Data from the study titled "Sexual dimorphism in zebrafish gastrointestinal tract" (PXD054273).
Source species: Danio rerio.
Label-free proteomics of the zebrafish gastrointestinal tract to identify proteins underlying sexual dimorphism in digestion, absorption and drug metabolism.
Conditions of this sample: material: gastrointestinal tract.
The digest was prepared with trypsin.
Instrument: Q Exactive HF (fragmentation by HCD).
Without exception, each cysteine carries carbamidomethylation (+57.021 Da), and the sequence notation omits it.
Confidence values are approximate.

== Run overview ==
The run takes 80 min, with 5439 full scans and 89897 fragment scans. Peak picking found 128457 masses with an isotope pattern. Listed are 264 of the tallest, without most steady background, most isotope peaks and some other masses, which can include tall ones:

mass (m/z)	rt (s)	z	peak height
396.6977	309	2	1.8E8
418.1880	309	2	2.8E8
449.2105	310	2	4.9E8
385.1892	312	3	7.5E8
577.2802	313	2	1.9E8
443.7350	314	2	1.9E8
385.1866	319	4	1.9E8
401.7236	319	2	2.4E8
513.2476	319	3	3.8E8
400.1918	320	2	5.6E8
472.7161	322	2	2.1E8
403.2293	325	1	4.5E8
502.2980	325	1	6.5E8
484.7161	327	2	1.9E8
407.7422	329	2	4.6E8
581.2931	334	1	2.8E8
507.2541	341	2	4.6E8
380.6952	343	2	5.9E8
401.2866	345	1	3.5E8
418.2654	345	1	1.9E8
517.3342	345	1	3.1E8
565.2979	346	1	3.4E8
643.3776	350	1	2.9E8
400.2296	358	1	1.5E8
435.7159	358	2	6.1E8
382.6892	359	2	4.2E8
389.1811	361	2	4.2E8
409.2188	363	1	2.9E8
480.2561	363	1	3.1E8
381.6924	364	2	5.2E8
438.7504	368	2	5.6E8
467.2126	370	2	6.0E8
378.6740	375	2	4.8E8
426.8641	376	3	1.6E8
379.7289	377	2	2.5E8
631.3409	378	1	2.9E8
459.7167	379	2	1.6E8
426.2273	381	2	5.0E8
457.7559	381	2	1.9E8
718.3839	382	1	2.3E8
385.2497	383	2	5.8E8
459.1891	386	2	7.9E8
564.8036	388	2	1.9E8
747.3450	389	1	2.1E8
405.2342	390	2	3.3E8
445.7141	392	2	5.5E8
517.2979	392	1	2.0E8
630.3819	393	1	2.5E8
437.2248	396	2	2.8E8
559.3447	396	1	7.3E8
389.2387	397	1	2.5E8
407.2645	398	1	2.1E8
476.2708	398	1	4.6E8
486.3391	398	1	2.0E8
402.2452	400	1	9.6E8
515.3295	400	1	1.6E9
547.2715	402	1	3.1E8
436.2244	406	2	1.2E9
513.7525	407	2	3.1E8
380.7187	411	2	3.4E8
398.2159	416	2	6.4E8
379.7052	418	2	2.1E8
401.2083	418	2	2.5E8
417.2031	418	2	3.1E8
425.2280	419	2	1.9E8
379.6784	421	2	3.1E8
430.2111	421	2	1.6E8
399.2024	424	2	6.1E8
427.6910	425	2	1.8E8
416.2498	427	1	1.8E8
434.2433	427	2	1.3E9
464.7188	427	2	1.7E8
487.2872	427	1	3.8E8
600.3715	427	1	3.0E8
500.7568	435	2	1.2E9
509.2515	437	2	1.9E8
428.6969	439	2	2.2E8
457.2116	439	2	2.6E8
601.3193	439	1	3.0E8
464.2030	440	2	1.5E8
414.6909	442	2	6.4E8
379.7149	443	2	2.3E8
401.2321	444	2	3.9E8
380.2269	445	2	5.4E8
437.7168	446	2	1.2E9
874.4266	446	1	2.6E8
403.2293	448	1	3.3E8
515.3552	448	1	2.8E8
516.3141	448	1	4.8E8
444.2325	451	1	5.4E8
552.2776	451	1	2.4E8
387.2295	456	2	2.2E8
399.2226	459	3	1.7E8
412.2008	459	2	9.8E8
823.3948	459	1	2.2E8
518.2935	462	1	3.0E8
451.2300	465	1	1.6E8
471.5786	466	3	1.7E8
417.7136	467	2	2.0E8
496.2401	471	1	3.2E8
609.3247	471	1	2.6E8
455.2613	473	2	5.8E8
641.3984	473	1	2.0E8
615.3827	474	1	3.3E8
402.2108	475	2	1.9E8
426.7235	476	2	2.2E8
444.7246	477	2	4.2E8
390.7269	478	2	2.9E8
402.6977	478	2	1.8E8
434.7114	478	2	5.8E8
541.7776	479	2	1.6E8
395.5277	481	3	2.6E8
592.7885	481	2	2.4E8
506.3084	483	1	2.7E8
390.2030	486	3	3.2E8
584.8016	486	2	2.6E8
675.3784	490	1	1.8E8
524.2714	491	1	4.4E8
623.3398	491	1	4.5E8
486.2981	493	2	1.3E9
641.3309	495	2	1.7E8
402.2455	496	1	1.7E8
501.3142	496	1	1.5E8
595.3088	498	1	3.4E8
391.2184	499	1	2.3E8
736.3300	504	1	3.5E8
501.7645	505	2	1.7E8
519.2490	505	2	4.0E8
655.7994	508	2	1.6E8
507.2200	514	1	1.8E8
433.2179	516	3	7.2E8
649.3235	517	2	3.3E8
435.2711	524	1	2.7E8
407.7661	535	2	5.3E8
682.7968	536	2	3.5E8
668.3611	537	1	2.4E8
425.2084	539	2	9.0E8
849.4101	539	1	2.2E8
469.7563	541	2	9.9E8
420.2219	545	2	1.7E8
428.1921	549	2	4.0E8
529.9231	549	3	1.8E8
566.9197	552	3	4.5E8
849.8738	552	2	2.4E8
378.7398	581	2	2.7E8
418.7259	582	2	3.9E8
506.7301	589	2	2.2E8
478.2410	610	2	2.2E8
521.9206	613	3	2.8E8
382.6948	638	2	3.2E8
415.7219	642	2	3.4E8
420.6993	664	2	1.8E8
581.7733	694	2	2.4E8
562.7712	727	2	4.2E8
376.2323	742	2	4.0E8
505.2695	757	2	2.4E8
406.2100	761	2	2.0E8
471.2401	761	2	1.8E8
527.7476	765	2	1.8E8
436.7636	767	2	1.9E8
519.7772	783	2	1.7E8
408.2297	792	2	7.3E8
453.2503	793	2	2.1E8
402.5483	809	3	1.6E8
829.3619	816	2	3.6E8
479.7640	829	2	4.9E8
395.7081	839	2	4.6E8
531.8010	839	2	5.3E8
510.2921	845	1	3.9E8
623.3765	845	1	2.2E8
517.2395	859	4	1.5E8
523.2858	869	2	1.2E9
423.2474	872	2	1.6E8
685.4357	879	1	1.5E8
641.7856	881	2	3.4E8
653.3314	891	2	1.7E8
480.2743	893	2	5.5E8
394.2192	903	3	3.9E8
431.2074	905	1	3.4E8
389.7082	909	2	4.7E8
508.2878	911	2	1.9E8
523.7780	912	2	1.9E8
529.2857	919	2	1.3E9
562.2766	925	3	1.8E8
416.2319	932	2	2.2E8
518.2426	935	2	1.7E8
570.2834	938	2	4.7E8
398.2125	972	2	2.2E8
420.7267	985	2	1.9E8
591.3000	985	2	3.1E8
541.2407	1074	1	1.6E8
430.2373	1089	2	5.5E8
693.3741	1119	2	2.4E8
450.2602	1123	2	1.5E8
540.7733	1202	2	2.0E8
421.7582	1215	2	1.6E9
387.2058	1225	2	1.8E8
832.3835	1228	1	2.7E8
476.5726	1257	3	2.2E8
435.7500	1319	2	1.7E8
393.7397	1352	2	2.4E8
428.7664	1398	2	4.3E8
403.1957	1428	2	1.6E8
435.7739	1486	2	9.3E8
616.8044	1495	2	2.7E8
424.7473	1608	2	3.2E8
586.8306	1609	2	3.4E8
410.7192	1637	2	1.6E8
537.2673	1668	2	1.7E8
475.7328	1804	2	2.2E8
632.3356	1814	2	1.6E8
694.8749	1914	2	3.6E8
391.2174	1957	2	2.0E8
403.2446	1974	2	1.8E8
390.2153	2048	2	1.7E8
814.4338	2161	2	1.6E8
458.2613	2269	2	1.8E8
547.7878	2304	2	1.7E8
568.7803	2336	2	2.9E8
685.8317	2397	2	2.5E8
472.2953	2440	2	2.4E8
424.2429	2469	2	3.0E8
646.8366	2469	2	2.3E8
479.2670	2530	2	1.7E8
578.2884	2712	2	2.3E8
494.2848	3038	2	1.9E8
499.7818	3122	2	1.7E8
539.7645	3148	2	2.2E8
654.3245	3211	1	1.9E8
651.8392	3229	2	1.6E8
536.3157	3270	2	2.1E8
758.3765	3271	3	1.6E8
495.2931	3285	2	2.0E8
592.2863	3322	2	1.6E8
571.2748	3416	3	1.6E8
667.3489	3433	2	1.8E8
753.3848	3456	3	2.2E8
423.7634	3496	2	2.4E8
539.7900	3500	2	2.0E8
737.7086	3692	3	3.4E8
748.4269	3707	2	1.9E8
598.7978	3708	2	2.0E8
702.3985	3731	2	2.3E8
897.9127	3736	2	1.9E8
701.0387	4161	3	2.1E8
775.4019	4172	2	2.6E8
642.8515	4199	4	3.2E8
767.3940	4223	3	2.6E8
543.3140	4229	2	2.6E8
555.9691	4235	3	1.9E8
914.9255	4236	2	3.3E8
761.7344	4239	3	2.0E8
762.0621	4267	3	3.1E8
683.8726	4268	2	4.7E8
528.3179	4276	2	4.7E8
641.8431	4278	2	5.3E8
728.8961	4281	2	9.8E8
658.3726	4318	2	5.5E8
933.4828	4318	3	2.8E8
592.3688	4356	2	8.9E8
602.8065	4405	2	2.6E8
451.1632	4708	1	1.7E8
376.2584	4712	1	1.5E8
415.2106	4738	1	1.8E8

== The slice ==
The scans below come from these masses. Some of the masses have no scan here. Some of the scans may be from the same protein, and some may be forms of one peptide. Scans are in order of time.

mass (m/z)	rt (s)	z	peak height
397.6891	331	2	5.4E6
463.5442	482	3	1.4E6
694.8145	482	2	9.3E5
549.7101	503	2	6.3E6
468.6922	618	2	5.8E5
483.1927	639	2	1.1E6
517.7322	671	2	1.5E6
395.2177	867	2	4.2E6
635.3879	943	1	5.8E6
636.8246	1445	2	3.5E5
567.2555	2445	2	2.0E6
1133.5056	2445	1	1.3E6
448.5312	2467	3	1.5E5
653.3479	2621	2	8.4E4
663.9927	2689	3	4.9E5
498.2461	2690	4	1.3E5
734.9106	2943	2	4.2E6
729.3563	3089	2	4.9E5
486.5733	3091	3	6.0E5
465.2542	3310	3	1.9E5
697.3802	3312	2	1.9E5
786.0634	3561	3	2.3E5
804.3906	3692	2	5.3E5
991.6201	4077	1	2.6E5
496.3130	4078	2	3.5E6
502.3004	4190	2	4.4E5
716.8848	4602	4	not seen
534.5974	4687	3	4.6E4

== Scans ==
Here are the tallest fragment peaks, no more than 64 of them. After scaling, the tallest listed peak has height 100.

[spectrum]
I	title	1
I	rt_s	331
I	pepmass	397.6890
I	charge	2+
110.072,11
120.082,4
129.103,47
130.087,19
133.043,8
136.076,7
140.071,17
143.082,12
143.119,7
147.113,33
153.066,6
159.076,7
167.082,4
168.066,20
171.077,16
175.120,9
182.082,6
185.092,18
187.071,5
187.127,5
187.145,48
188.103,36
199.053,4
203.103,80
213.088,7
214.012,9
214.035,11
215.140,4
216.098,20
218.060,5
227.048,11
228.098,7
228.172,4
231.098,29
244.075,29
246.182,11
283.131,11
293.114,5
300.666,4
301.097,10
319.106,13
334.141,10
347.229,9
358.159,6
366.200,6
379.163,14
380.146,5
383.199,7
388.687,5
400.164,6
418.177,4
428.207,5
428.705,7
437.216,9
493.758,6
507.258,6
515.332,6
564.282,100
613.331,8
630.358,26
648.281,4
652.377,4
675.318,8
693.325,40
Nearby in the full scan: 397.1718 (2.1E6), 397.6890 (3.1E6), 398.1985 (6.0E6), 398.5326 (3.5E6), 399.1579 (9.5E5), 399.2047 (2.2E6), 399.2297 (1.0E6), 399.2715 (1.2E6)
Assigned peaks:
147.113	y(1)
246.182	y(2)
347.229	y(3)
507.258	y(4)
564.282	y(5)
693.325	y(6)
231.098	b(2)
129.103	y(1)-H2O
130.087	y(1)-NH3
228.172	y(2)-H2O
675.318	y(6)-H2O
213.088	b(2)-H2O
203.103	a(2)
388.687	precursor-H2O++
301.097	internal GCT-H2O
319.106	internal GCT
418.177	internal GCTV
133.043	imm(C(cam))
ID: TEGCTVK
Estimated probability: 99%
Protein: Prostate-associated microseminoprotein (msmbl, A0AB13A7F1)

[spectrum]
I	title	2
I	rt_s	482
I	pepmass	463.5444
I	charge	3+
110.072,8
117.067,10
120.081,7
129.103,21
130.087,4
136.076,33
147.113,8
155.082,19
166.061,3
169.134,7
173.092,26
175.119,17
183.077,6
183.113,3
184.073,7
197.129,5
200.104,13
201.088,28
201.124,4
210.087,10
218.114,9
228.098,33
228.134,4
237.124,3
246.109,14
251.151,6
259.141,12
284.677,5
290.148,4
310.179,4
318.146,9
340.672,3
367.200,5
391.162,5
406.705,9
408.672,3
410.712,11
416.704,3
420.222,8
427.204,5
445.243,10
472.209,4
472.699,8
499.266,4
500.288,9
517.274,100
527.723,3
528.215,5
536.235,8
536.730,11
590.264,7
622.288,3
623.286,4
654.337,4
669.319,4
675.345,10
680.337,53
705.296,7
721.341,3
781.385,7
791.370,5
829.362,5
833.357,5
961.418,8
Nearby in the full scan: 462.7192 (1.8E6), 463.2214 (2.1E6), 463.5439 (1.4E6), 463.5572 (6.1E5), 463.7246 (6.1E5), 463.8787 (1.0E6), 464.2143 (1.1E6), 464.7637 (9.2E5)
Assigned peaks:
175.119	y(1)
290.148	y(2)
427.204	y(3)
590.264	y(4)
705.296	y(5)
833.357	y(6)
961.418	y(7)
201.088	b(2)
408.672	y(6)-NH3++
472.209	y(7)-H2O++
472.699	y(7)-NH3++
536.235	y(8)-H2O++
536.730	y(8)-NH3++
183.077	b(2)-H2O
173.092	a(2)
110.072	imm(H)
136.076	imm(Y)
ID: AEVQQQDYHDR
Estimated probability: 99%
Protein: Uncharacterized protein isoform X1 (LOC564237, A0AC58J166)

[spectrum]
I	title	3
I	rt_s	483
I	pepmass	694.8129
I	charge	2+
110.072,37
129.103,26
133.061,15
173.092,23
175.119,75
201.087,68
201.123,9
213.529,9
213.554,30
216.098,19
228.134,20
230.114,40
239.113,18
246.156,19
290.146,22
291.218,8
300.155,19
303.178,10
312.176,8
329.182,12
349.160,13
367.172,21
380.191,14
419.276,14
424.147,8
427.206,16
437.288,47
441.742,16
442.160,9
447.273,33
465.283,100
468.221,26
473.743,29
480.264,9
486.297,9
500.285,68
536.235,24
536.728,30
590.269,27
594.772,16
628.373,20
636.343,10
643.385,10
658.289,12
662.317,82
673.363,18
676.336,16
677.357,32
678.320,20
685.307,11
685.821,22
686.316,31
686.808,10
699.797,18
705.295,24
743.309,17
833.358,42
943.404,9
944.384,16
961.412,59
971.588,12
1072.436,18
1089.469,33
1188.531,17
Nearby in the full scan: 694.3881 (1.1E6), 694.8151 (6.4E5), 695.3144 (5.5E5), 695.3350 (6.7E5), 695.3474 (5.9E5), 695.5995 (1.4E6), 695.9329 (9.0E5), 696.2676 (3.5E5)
The same neutral mass as scan 2, at another charge and at about the same time. The peaks in common include that scan's b(2), y(1), y(2), y(3), y(4), y(5), y(6) and y(7).
Assigned peaks:
175.119	y(1)
290.146	y(2)
427.206	y(3)
590.269	y(4)
705.295	y(5)
833.358	y(6)
961.412	y(7)
1089.469	y(8)
1188.531	y(9)
594.772	y(9)++
201.087	b(2)
300.155	b(3)
943.404	y(7)-H2O
944.384	y(7)-NH3
1072.436	y(8)-NH3
536.235	y(8)-H2O++
536.728	y(8)-NH3++
173.092	a(2)
110.072	imm(H)
ID: AEVQQQDYHDR
Estimated probability: 99%
Protein: Uncharacterized protein isoform X1 (LOC564237, A0AC58J166)

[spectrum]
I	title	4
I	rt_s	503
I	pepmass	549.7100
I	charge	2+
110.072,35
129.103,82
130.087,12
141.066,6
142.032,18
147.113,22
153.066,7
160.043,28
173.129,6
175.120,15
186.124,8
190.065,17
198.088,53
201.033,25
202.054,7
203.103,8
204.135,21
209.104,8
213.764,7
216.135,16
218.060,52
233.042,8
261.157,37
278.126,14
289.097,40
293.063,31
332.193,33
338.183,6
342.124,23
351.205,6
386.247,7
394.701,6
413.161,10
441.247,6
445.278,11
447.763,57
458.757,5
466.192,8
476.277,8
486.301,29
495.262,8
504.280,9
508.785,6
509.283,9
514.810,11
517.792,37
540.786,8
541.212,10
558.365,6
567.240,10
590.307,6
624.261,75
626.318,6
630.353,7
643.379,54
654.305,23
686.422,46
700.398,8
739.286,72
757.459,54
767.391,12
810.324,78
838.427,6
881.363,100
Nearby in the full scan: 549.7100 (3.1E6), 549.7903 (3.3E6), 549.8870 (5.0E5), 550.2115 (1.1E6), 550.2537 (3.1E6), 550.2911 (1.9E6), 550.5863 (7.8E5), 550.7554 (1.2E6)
Assigned peaks: none made
ID: none found

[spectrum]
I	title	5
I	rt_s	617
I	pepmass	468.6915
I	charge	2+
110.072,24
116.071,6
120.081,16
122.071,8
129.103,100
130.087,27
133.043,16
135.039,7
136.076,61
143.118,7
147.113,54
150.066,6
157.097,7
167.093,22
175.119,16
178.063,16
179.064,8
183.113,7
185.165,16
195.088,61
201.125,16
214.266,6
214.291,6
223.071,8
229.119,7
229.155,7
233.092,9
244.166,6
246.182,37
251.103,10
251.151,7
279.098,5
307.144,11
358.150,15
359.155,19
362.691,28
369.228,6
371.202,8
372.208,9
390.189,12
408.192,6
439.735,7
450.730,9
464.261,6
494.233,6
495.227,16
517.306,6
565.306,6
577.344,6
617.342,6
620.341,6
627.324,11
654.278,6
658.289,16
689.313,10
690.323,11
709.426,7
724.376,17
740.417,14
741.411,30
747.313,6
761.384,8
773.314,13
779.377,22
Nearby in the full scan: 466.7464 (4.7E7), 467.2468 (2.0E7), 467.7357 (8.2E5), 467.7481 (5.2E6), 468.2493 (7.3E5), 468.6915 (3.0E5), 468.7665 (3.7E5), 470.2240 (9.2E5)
Assigned peaks:
147.113	y(1)
307.144	y(2)
408.192	y(3)
495.227	y(4)
658.289	y(5)
773.314	y(6)
279.098	b(2)
129.103	y(1)-H2O
130.087	y(1)-NH3
251.103	a(2)
133.043	imm(C(cam))
136.076	imm(Y)
ID: YDYSTCK
Estimated probability: 99%
Protein: Prostate-associated microseminoprotein (msmbl, A0AB13A7F1)

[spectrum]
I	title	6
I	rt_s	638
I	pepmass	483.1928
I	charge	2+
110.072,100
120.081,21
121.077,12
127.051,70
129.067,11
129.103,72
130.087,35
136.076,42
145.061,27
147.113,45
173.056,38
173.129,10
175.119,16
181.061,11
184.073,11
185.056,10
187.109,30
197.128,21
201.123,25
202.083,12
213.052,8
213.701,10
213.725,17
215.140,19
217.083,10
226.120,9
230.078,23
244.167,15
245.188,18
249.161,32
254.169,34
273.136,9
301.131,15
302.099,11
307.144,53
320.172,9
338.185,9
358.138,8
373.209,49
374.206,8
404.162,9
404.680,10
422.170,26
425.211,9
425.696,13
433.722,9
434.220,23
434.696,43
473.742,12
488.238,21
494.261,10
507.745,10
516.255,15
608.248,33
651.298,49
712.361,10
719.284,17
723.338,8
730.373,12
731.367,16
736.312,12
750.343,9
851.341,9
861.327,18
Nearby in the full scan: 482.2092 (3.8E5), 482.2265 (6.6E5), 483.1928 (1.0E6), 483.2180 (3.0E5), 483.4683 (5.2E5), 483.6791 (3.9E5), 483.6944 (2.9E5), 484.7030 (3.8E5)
Assigned peaks:
147.113	y(1)
307.144	y(2)
422.170	y(3)
608.248	y(4)
736.312	y(5)
851.341	y(6)
230.078	b(2)
358.138	b(3)
129.103	y(1)-H2O
130.087	y(1)-NH3
404.162	y(3)-H2O
719.284	y(5)-NH3
213.052	b(2)-NH3
202.083	a(2)
ID: NDQWDCK
Estimated probability: 99%
Protein: p53 apoptosis effector related to PMP-22 (perp, E9QHT9)

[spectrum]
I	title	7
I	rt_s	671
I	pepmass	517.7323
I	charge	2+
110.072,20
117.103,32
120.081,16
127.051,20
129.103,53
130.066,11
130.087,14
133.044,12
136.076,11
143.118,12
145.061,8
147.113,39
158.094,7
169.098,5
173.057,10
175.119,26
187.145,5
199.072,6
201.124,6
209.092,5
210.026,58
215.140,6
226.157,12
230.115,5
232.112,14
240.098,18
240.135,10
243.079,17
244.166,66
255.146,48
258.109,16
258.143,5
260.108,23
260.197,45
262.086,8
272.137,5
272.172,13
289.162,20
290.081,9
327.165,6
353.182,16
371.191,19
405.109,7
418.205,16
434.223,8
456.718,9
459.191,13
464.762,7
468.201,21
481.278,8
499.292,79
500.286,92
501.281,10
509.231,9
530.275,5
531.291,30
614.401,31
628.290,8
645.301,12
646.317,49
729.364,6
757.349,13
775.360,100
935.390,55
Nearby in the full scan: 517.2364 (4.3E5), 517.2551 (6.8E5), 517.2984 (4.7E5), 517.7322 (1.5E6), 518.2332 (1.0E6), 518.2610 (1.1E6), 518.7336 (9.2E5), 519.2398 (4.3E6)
Assigned peaks:
175.119	y(1)
289.162	y(2)
418.205	y(3)
531.291	y(4)
646.317	y(5)
775.360	y(6)
935.390	y(7)
468.201	y(7)++
260.108	b(2)
158.094	y(1)-NH3
272.137	y(2)-NH3
757.349	y(6)-H2O
459.191	y(7)-H2O++
232.112	a(2)
405.109	internal CED
133.044	imm(C(cam))
ID: VCEDLENR
Estimated probability: 99%
Protein: Serine/threonine-protein phosphatase 4 regulatory subunit 3 (smek1, Q5SP90)

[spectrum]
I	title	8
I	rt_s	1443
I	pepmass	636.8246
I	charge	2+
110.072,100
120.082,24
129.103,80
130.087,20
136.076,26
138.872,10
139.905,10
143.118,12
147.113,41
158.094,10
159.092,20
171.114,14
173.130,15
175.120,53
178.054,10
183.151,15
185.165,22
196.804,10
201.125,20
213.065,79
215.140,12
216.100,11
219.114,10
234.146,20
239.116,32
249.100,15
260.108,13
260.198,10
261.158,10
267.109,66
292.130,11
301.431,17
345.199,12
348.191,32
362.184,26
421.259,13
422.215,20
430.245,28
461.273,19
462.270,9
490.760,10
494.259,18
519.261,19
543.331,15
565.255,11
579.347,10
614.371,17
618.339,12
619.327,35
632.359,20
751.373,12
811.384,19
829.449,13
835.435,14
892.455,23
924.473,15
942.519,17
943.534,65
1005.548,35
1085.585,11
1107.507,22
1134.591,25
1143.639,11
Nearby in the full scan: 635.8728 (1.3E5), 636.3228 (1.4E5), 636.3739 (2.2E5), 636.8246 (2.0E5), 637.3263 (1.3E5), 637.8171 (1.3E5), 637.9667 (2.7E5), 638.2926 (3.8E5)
Assigned peaks:
147.113	y(1)
234.146	y(2)
348.191	y(3)
461.273	y(4)
835.435	y(7)
892.455	y(8)
1005.548	y(9)
1134.591	y(10)
267.109	b(2)
811.384	b(7)
924.473	b(8)
129.103	y(1)-H2O
130.087	y(1)-NH3
494.259	y(9)-H2O++
249.100	b(2)-H2O
362.184	b(3)-H2O
1107.507	b(10)-H2O
239.116	a(2)
110.072	imm(H)
159.092	imm(W)
ID: HELGSTWINSK isolated at M+1
Estimated probability: 99%
Protein: Prostate-associated microseminoprotein (msmbl, A0AB13A7F1)

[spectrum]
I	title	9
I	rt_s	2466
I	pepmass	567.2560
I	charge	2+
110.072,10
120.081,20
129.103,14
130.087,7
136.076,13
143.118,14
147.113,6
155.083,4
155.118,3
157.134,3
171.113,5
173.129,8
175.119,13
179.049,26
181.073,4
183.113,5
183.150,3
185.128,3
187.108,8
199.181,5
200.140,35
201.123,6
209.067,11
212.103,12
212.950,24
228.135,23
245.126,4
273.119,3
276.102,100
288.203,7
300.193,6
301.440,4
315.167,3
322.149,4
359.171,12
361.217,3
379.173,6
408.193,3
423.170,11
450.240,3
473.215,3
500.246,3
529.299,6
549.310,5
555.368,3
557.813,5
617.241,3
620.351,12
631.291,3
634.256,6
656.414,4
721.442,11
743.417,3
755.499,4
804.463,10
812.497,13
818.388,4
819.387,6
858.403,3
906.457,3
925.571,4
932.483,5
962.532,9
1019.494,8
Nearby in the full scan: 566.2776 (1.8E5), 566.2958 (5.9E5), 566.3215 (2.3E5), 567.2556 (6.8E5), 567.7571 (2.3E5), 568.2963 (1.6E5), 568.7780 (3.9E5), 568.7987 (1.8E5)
Assigned peaks:
179.049	y(1)
276.102	y(2)
423.170	y(3)
228.135	b(2)
315.167	b(3)
500.246	b(5)
617.241	y(5)-NH3
200.140	a(2)
273.119	internal SGQ
359.171	internal PNF
120.081	imm(F)
ID: NLSGQPNFPC
Estimated probability: 99%
Protein: Transmembrane 9 superfamily member (tm9sf3, Q7ZV33)

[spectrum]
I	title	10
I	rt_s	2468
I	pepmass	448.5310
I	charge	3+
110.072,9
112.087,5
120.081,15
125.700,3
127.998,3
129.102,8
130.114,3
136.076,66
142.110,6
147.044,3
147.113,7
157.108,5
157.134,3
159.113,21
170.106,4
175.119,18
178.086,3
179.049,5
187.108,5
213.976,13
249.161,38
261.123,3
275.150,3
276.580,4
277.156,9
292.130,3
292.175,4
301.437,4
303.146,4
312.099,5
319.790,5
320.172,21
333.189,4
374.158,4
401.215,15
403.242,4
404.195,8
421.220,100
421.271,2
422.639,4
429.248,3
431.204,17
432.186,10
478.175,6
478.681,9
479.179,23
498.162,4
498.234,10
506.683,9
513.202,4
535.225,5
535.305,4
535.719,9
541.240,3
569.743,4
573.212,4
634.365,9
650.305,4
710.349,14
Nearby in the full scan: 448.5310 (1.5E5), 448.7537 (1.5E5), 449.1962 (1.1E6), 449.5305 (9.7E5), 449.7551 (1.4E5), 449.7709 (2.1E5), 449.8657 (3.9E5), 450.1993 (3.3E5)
Assigned peaks: none made
ID: unidentified

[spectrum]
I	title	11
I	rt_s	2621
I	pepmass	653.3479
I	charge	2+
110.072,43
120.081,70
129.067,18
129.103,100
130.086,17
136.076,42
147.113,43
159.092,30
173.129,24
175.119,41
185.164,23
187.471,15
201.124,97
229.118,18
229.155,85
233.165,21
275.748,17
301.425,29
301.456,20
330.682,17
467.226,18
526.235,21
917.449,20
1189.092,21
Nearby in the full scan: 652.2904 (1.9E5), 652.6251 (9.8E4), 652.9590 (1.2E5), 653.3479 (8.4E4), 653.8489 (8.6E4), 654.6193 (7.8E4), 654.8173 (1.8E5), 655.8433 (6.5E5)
Assigned peaks: none made
ID: no confident match

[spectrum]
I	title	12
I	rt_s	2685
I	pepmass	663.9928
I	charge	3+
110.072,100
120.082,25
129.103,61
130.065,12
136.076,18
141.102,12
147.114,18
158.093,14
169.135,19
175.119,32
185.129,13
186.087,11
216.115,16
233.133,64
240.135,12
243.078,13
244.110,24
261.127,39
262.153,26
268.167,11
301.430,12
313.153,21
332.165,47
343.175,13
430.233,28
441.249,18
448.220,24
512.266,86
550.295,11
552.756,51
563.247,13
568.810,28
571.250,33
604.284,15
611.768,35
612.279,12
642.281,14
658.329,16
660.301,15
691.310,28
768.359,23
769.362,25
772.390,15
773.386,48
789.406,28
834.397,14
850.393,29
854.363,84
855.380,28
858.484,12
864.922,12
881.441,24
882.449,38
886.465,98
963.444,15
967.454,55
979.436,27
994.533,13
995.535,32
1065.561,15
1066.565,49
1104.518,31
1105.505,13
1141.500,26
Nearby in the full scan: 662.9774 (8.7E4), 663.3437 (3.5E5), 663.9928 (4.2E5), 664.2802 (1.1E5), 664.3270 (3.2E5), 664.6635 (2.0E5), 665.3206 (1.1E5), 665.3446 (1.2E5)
Assigned peaks:
175.119	y(1)
262.153	y(2)
448.220	y(4)
563.247	y(5)
691.310	y(6)
854.363	y(7)
967.454	y(8)
1104.518	y(9)
552.756	y(9)++
343.175	b(3)
660.301	b(6)
773.386	b(7)
886.465	b(8)
512.266	b(9)++
568.810	b(10)++
864.922	b(15)++
158.093	y(1)-NH3
772.390	y(13)-NH3++
642.281	b(6)-H2O
658.329	precursor-NH3+++
110.072	imm(H)
136.076	imm(Y)
ID: RADSETLIHLYQDGESR
Estimated probability: 99%
Protein: Uncharacterized protein isoform X1 (LOC564237, A0AC58J166)

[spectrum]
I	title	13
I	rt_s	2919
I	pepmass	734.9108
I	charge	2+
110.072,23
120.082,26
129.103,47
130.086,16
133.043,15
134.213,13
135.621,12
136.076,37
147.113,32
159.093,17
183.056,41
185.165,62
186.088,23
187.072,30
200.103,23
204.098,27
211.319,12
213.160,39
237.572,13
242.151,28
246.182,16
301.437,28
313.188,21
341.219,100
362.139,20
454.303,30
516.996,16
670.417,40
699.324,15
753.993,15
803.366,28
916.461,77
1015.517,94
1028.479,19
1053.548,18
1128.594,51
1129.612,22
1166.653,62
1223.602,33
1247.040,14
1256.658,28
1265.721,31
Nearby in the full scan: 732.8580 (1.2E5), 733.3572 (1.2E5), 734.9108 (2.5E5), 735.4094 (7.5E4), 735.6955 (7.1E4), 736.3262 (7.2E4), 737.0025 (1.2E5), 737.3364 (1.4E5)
Assigned peaks:
204.098	y(2)
803.366	y(7)
1015.517	y(9)
1128.594	y(10)
1256.658	y(11)
213.160	b(2)
341.219	b(3)
454.303	b(4)
1166.653	b(10)
1265.721	b(11)
186.088	y(2)-H2O
187.072	y(2)-NH3
185.165	a(2)
242.151	internal IQ
ID: VIQIVINRDDVQG
Estimated probability: 99%
Protein: AP-2 complex subunit alpha (ap2a1, A0AB32TP30)

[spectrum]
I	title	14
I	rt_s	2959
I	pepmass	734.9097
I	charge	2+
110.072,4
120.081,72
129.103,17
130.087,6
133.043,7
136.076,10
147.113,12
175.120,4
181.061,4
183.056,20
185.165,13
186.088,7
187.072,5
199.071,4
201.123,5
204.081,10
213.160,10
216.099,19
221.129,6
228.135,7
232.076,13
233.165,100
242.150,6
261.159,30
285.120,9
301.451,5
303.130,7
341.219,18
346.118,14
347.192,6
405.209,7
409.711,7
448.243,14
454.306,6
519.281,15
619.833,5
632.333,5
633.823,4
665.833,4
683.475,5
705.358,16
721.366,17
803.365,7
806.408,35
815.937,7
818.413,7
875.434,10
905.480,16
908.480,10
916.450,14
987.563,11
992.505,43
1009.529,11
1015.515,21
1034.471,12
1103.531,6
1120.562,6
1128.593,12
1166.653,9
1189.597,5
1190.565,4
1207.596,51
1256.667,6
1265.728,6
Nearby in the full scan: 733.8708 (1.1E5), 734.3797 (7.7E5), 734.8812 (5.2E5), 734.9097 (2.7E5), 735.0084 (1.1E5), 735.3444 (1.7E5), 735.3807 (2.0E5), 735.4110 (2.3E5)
Same precursor as scan 13. The peaks in common include scan 13's b(3), b(4), b(10), b(11), y(7), y(9), y(10) and y(11).
Assigned peaks:
803.365	y(7)
916.450	y(8)
1015.515	y(9)
1128.593	y(10)
1256.667	y(11)
213.160	b(2)
341.219	b(3)
454.306	b(4)
1166.653	b(10)
1265.728	b(11)
186.088	y(2)-H2O
187.072	y(2)-NH3
619.833	y(11)-H2O++
185.165	a(2)
ID: VIQIVINRDDVQG
Estimated probability: 99%
Protein: AP-2 complex subunit alpha (ap2a1, A0AB32TP30)

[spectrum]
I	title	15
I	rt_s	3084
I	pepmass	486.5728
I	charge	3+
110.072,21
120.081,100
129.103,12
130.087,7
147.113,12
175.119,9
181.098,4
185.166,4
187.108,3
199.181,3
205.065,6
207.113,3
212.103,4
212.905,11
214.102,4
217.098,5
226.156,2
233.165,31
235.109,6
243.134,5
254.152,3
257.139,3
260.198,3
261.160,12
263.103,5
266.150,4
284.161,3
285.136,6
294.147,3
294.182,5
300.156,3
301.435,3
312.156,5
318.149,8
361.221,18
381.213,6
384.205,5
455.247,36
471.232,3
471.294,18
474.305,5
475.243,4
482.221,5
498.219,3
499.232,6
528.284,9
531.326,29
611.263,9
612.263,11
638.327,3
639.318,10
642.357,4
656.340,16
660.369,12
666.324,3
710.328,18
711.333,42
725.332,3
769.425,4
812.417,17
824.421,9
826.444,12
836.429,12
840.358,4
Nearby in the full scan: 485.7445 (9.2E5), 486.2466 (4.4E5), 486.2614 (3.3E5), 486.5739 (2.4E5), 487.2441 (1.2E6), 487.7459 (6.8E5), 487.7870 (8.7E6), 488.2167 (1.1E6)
Assigned peaks:
147.113	y(1)
260.198	y(2)
471.294	y(4)
812.417	y(7)
475.243	y(8)++
263.103	b(2)
129.103	y(1)-H2O
130.087	y(1)-NH3
235.109	a(2)
384.205	internal VFH
499.232	internal DVFH
110.072	imm(H)
120.081	imm(F)
ID: FDVFHPEDPNIK
Estimated probability: 99%
Protein: Prostate-associated microseminoprotein (msmbl, A0AB13A7F1)
Probable co-eluting peptide: M(+15.99)GLQFSFK [z=2] - b(2) 205.065, y(2) 294.182, b(3) 318.149, y(3) 381.213, y(4) 528.284, y(5) 656.340, y(6) 769.425, y(7) 826.444

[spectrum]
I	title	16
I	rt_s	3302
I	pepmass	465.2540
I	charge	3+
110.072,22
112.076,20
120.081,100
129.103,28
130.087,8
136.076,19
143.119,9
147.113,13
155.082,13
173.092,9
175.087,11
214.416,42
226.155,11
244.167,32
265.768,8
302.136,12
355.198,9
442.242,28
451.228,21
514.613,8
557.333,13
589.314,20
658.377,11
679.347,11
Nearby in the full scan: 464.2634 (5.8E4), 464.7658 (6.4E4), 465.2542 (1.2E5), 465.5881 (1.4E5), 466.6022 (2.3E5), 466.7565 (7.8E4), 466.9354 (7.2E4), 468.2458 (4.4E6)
Assigned peaks:
147.113	y(1)
244.167	y(2)
557.333	y(5)
658.377	y(6)
442.242	b(4)
589.314	b(5)
129.103	y(1)-H2O
130.087	y(1)-NH3
226.155	y(2)-H2O
155.082	internal TA-H2O
173.092	internal TA
302.136	internal TAE
120.081	imm(F)
ID: GRVEFFTAEIPK
Estimated probability: 99%
Protein: Uncharacterized protein isoform X1 (LOC564237, A0AC58J166)

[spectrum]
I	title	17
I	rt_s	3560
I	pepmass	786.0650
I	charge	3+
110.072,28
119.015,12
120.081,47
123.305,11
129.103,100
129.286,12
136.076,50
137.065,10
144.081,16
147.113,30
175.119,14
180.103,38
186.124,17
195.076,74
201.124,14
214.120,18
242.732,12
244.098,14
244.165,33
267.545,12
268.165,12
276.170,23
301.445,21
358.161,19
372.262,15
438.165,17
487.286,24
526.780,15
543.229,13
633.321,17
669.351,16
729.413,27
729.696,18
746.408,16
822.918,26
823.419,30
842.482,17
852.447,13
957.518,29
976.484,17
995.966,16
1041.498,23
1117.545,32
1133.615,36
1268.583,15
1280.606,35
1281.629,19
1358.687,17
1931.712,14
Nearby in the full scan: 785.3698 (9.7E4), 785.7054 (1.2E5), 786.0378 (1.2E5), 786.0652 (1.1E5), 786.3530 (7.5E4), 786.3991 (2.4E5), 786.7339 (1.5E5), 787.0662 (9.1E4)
Assigned peaks:
147.113	y(1)
244.165	y(2)
372.262	y(3)
487.286	y(4)
729.413	y(6)
842.482	y(7)
957.518	y(8)
1117.545	y(9)
1280.606	y(10)
976.484	y(16)++
276.170	b(2)
633.321	b(5)
746.408	b(6)
129.103	y(1)-H2O
358.161	internal EEV
120.081	imm(F)
136.076	imm(Y)
ID: FKEEVLQTTYCDIELDKPK
Estimated probability: 99%
Protein: Transmembrane 9 superfamily member (tm9sf3, Q7ZV33)

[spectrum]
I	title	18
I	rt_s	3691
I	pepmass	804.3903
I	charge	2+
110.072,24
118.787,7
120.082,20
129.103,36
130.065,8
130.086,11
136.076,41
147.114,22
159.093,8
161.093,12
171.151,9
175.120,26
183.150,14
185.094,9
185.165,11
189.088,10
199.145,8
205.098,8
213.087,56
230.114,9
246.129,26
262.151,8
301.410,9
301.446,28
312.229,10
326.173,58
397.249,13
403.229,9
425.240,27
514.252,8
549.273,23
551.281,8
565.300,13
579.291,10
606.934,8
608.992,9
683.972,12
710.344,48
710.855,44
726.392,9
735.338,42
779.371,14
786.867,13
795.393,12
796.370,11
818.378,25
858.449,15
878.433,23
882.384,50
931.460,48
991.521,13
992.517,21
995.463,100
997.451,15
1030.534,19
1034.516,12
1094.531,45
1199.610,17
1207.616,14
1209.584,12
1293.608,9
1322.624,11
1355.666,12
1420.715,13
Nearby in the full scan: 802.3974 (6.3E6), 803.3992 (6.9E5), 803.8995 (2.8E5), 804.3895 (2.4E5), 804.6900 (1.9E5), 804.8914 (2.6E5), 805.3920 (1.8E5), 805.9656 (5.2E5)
Assigned peaks:
175.120	y(1)
262.151	y(2)
549.273	y(4)
735.338	y(6)
882.384	y(7)
995.463	y(8)
1094.531	y(9)
1207.616	y(10)
1322.624	y(11)
710.344	y(12)++
189.088	b(2)
514.252	b(5)
726.392	b(7)
818.378	y(7)-CH4SO
931.460	y(8)-CH4SO
1030.534	y(9)-CH4SO
161.093	a(2)
795.393	precursor-H2O++
326.173	internal PDL
425.240	internal PDLV
159.093	imm(W)
ID: TSPDLVLM(+15.99)GEWTSR
Estimated probability: 99%
Protein: AP-2 complex subunit alpha (ap2a1, A0AB32TP30)

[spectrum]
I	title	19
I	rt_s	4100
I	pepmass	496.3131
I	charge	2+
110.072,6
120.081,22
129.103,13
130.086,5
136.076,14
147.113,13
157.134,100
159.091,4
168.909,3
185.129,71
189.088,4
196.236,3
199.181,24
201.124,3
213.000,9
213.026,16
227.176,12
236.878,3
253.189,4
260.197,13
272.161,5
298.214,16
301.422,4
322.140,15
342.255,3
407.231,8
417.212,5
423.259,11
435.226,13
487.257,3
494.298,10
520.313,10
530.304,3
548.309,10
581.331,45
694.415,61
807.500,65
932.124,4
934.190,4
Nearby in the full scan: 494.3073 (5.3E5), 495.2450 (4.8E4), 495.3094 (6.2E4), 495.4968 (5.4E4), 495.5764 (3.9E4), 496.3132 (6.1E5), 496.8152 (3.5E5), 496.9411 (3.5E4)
Assigned peaks:
147.113	y(1)
260.197	y(2)
423.259	y(3)
494.298	y(4)
581.331	y(5)
694.415	y(6)
807.500	y(7)
185.129	b(2)
298.214	b(3)
129.103	y(1)-H2O
130.086	y(1)-NH3
157.134	a(2)
199.181	internal LL-CO
201.124	internal LS
227.176	internal LL
272.161	internal LSA
322.140	internal SAY
435.226	internal LSAY
136.076	imm(Y)
ID: ALLLSAYIK
Estimated probability: 99%
Protein: AP-2 complex subunit alpha (ap2a1, A0AB32TP30)

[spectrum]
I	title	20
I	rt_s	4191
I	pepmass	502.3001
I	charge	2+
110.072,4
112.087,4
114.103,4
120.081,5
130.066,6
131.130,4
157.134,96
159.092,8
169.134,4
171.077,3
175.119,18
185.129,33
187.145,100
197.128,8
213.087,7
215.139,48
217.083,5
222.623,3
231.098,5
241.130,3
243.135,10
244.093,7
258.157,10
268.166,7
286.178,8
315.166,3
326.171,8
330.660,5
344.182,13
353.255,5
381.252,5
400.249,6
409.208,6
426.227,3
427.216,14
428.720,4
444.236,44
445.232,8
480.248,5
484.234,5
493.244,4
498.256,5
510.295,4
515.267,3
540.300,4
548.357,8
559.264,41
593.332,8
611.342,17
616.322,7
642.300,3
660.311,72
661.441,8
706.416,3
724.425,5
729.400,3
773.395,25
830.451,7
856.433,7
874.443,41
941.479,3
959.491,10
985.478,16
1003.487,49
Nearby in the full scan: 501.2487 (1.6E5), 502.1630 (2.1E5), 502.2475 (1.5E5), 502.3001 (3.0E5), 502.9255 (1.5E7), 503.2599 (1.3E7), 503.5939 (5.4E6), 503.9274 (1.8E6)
Assigned peaks:
175.119	y(1)
548.357	y(4)
661.441	y(5)
244.093	b(3)
112.087	imm(R-NH3)
120.081	imm(F)
ID: AGDVIFLLR
Estimated probability: 90%
Protein: Neutrophil cytosol factor 4 (ncf4, Q1LUW2)

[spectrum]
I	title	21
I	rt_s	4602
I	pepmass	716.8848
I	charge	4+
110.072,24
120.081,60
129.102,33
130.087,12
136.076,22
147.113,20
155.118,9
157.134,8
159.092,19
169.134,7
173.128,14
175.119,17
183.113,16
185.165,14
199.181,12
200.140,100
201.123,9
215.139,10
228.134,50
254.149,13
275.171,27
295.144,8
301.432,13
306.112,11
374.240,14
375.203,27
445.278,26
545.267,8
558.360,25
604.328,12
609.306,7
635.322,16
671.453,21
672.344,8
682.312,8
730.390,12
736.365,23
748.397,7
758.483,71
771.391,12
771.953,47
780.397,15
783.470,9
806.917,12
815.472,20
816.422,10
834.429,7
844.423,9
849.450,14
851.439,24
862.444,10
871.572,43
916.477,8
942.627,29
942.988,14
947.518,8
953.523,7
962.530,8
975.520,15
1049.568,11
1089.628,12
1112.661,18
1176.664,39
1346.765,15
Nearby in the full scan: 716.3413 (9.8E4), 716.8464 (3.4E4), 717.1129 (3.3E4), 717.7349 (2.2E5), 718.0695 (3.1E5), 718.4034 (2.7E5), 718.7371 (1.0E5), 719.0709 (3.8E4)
Assigned peaks:
147.113	y(1)
275.171	y(2)
635.322	y(5)
736.365	y(6)
849.450	y(7)
962.530	y(8)
1049.568	y(9)
780.397	b(14)++
851.439	b(16)++
129.102	y(1)-H2O
130.087	y(1)-NH3
771.391	b(14)-H2O++
806.917	b(15)-H2O++
942.988	b(18)-NH3++
110.072	imm(H)
ID: VVHLLNDQHM(+15.99)GVVTAAISLITCLSQK isolated at M+1
Estimated probability: 90%
Protein: AP-2 complex subunit alpha (ap2a1, A0AB32TP30)

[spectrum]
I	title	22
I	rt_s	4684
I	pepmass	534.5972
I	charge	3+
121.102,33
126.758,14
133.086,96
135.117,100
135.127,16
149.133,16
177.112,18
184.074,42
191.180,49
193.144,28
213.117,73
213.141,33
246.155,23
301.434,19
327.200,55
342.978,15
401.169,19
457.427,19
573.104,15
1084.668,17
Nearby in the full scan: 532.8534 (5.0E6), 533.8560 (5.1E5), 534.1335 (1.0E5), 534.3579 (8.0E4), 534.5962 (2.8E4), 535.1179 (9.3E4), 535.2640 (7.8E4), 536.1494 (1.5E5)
Assigned peaks: none made
ID: not identified

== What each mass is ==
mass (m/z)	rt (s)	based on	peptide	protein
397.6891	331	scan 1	TEGCTVK	msmbl
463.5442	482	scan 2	AEVQQQDYHDR	Uncharacterized protein isoform X1 (A0AC58J166)
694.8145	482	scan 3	AEVQQQDYHDR	Uncharacterized protein isoform X1 (A0AC58J166)
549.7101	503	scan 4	not assigned	-
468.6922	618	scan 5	YDYSTCK	msmbl
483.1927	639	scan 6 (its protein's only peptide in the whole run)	NDQWDCK	perp (rests on one peptide)
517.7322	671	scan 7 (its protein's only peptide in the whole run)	VCEDLENR	smek1 (rests on one peptide)
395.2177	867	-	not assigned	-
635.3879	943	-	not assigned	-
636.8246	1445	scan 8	HELGSTWINSK isolated at M+1	msmbl
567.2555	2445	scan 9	NLSGQPNFPC	tm9sf3
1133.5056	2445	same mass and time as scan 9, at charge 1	NLSGQPNFPC	tm9sf3
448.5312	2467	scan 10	not assigned	-
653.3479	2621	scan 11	not assigned	-
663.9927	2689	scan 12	RADSETLIHLYQDGESR	Uncharacterized protein isoform X1 (A0AC58J166)
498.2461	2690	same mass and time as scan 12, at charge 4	RADSETLIHLYQDGESR	Uncharacterized protein isoform X1 (A0AC58J166)
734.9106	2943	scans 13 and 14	VIQIVINRDDVQG	ap2a1
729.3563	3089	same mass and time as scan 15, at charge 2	FDVFHPEDPNIK	msmbl
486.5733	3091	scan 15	FDVFHPEDPNIK	msmbl
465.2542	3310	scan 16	GRVEFFTAEIPK	Uncharacterized protein isoform X1 (A0AC58J166)
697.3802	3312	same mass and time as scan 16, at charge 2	GRVEFFTAEIPK	Uncharacterized protein isoform X1 (A0AC58J166)
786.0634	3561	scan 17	FKEEVLQTTYCDIELDKPK	tm9sf3
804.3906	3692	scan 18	TSPDLVLM(+15.99)GEWTSR	ap2a1
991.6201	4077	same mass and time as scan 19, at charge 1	ALLLSAYIK	ap2a1
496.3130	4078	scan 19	ALLLSAYIK	ap2a1
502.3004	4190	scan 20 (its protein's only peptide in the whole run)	AGDVIFLLR	ncf4 (rests on one peptide)
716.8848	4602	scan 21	VVHLLNDQHM(+15.99)GVVTAAISLITCLSQK isolated at M+1	ap2a1
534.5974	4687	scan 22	not assigned	-

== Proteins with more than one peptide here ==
- Scans 1, 5, 8 and 15: 4 peptides of Prostate-associated microseminoprotein (msmbl, A0AB13A7F1). These scans cover residues 42-52 and 76-101 of its 109 residues.
- Scans 2, 3, 12 and 16: 3 peptides of Uncharacterized protein isoform X1 (LOC564237, A0AC58J166). These scans cover residues 228-255 and 373-384 of its 1571 residues.
- Scans 9 and 17: 2 peptides of Transmembrane 9 superfamily member (tm9sf3, Q7ZV33). These scans cover residues 95-113 and 416-425 of its 586 residues.
- Scans 13, 14, 18, 19 and 21: 4 peptides of AP-2 complex subunit alpha (ap2a1, A0AB32TP30). These scans cover residues 178-217, 465-477 and 539-547 of its 980 residues.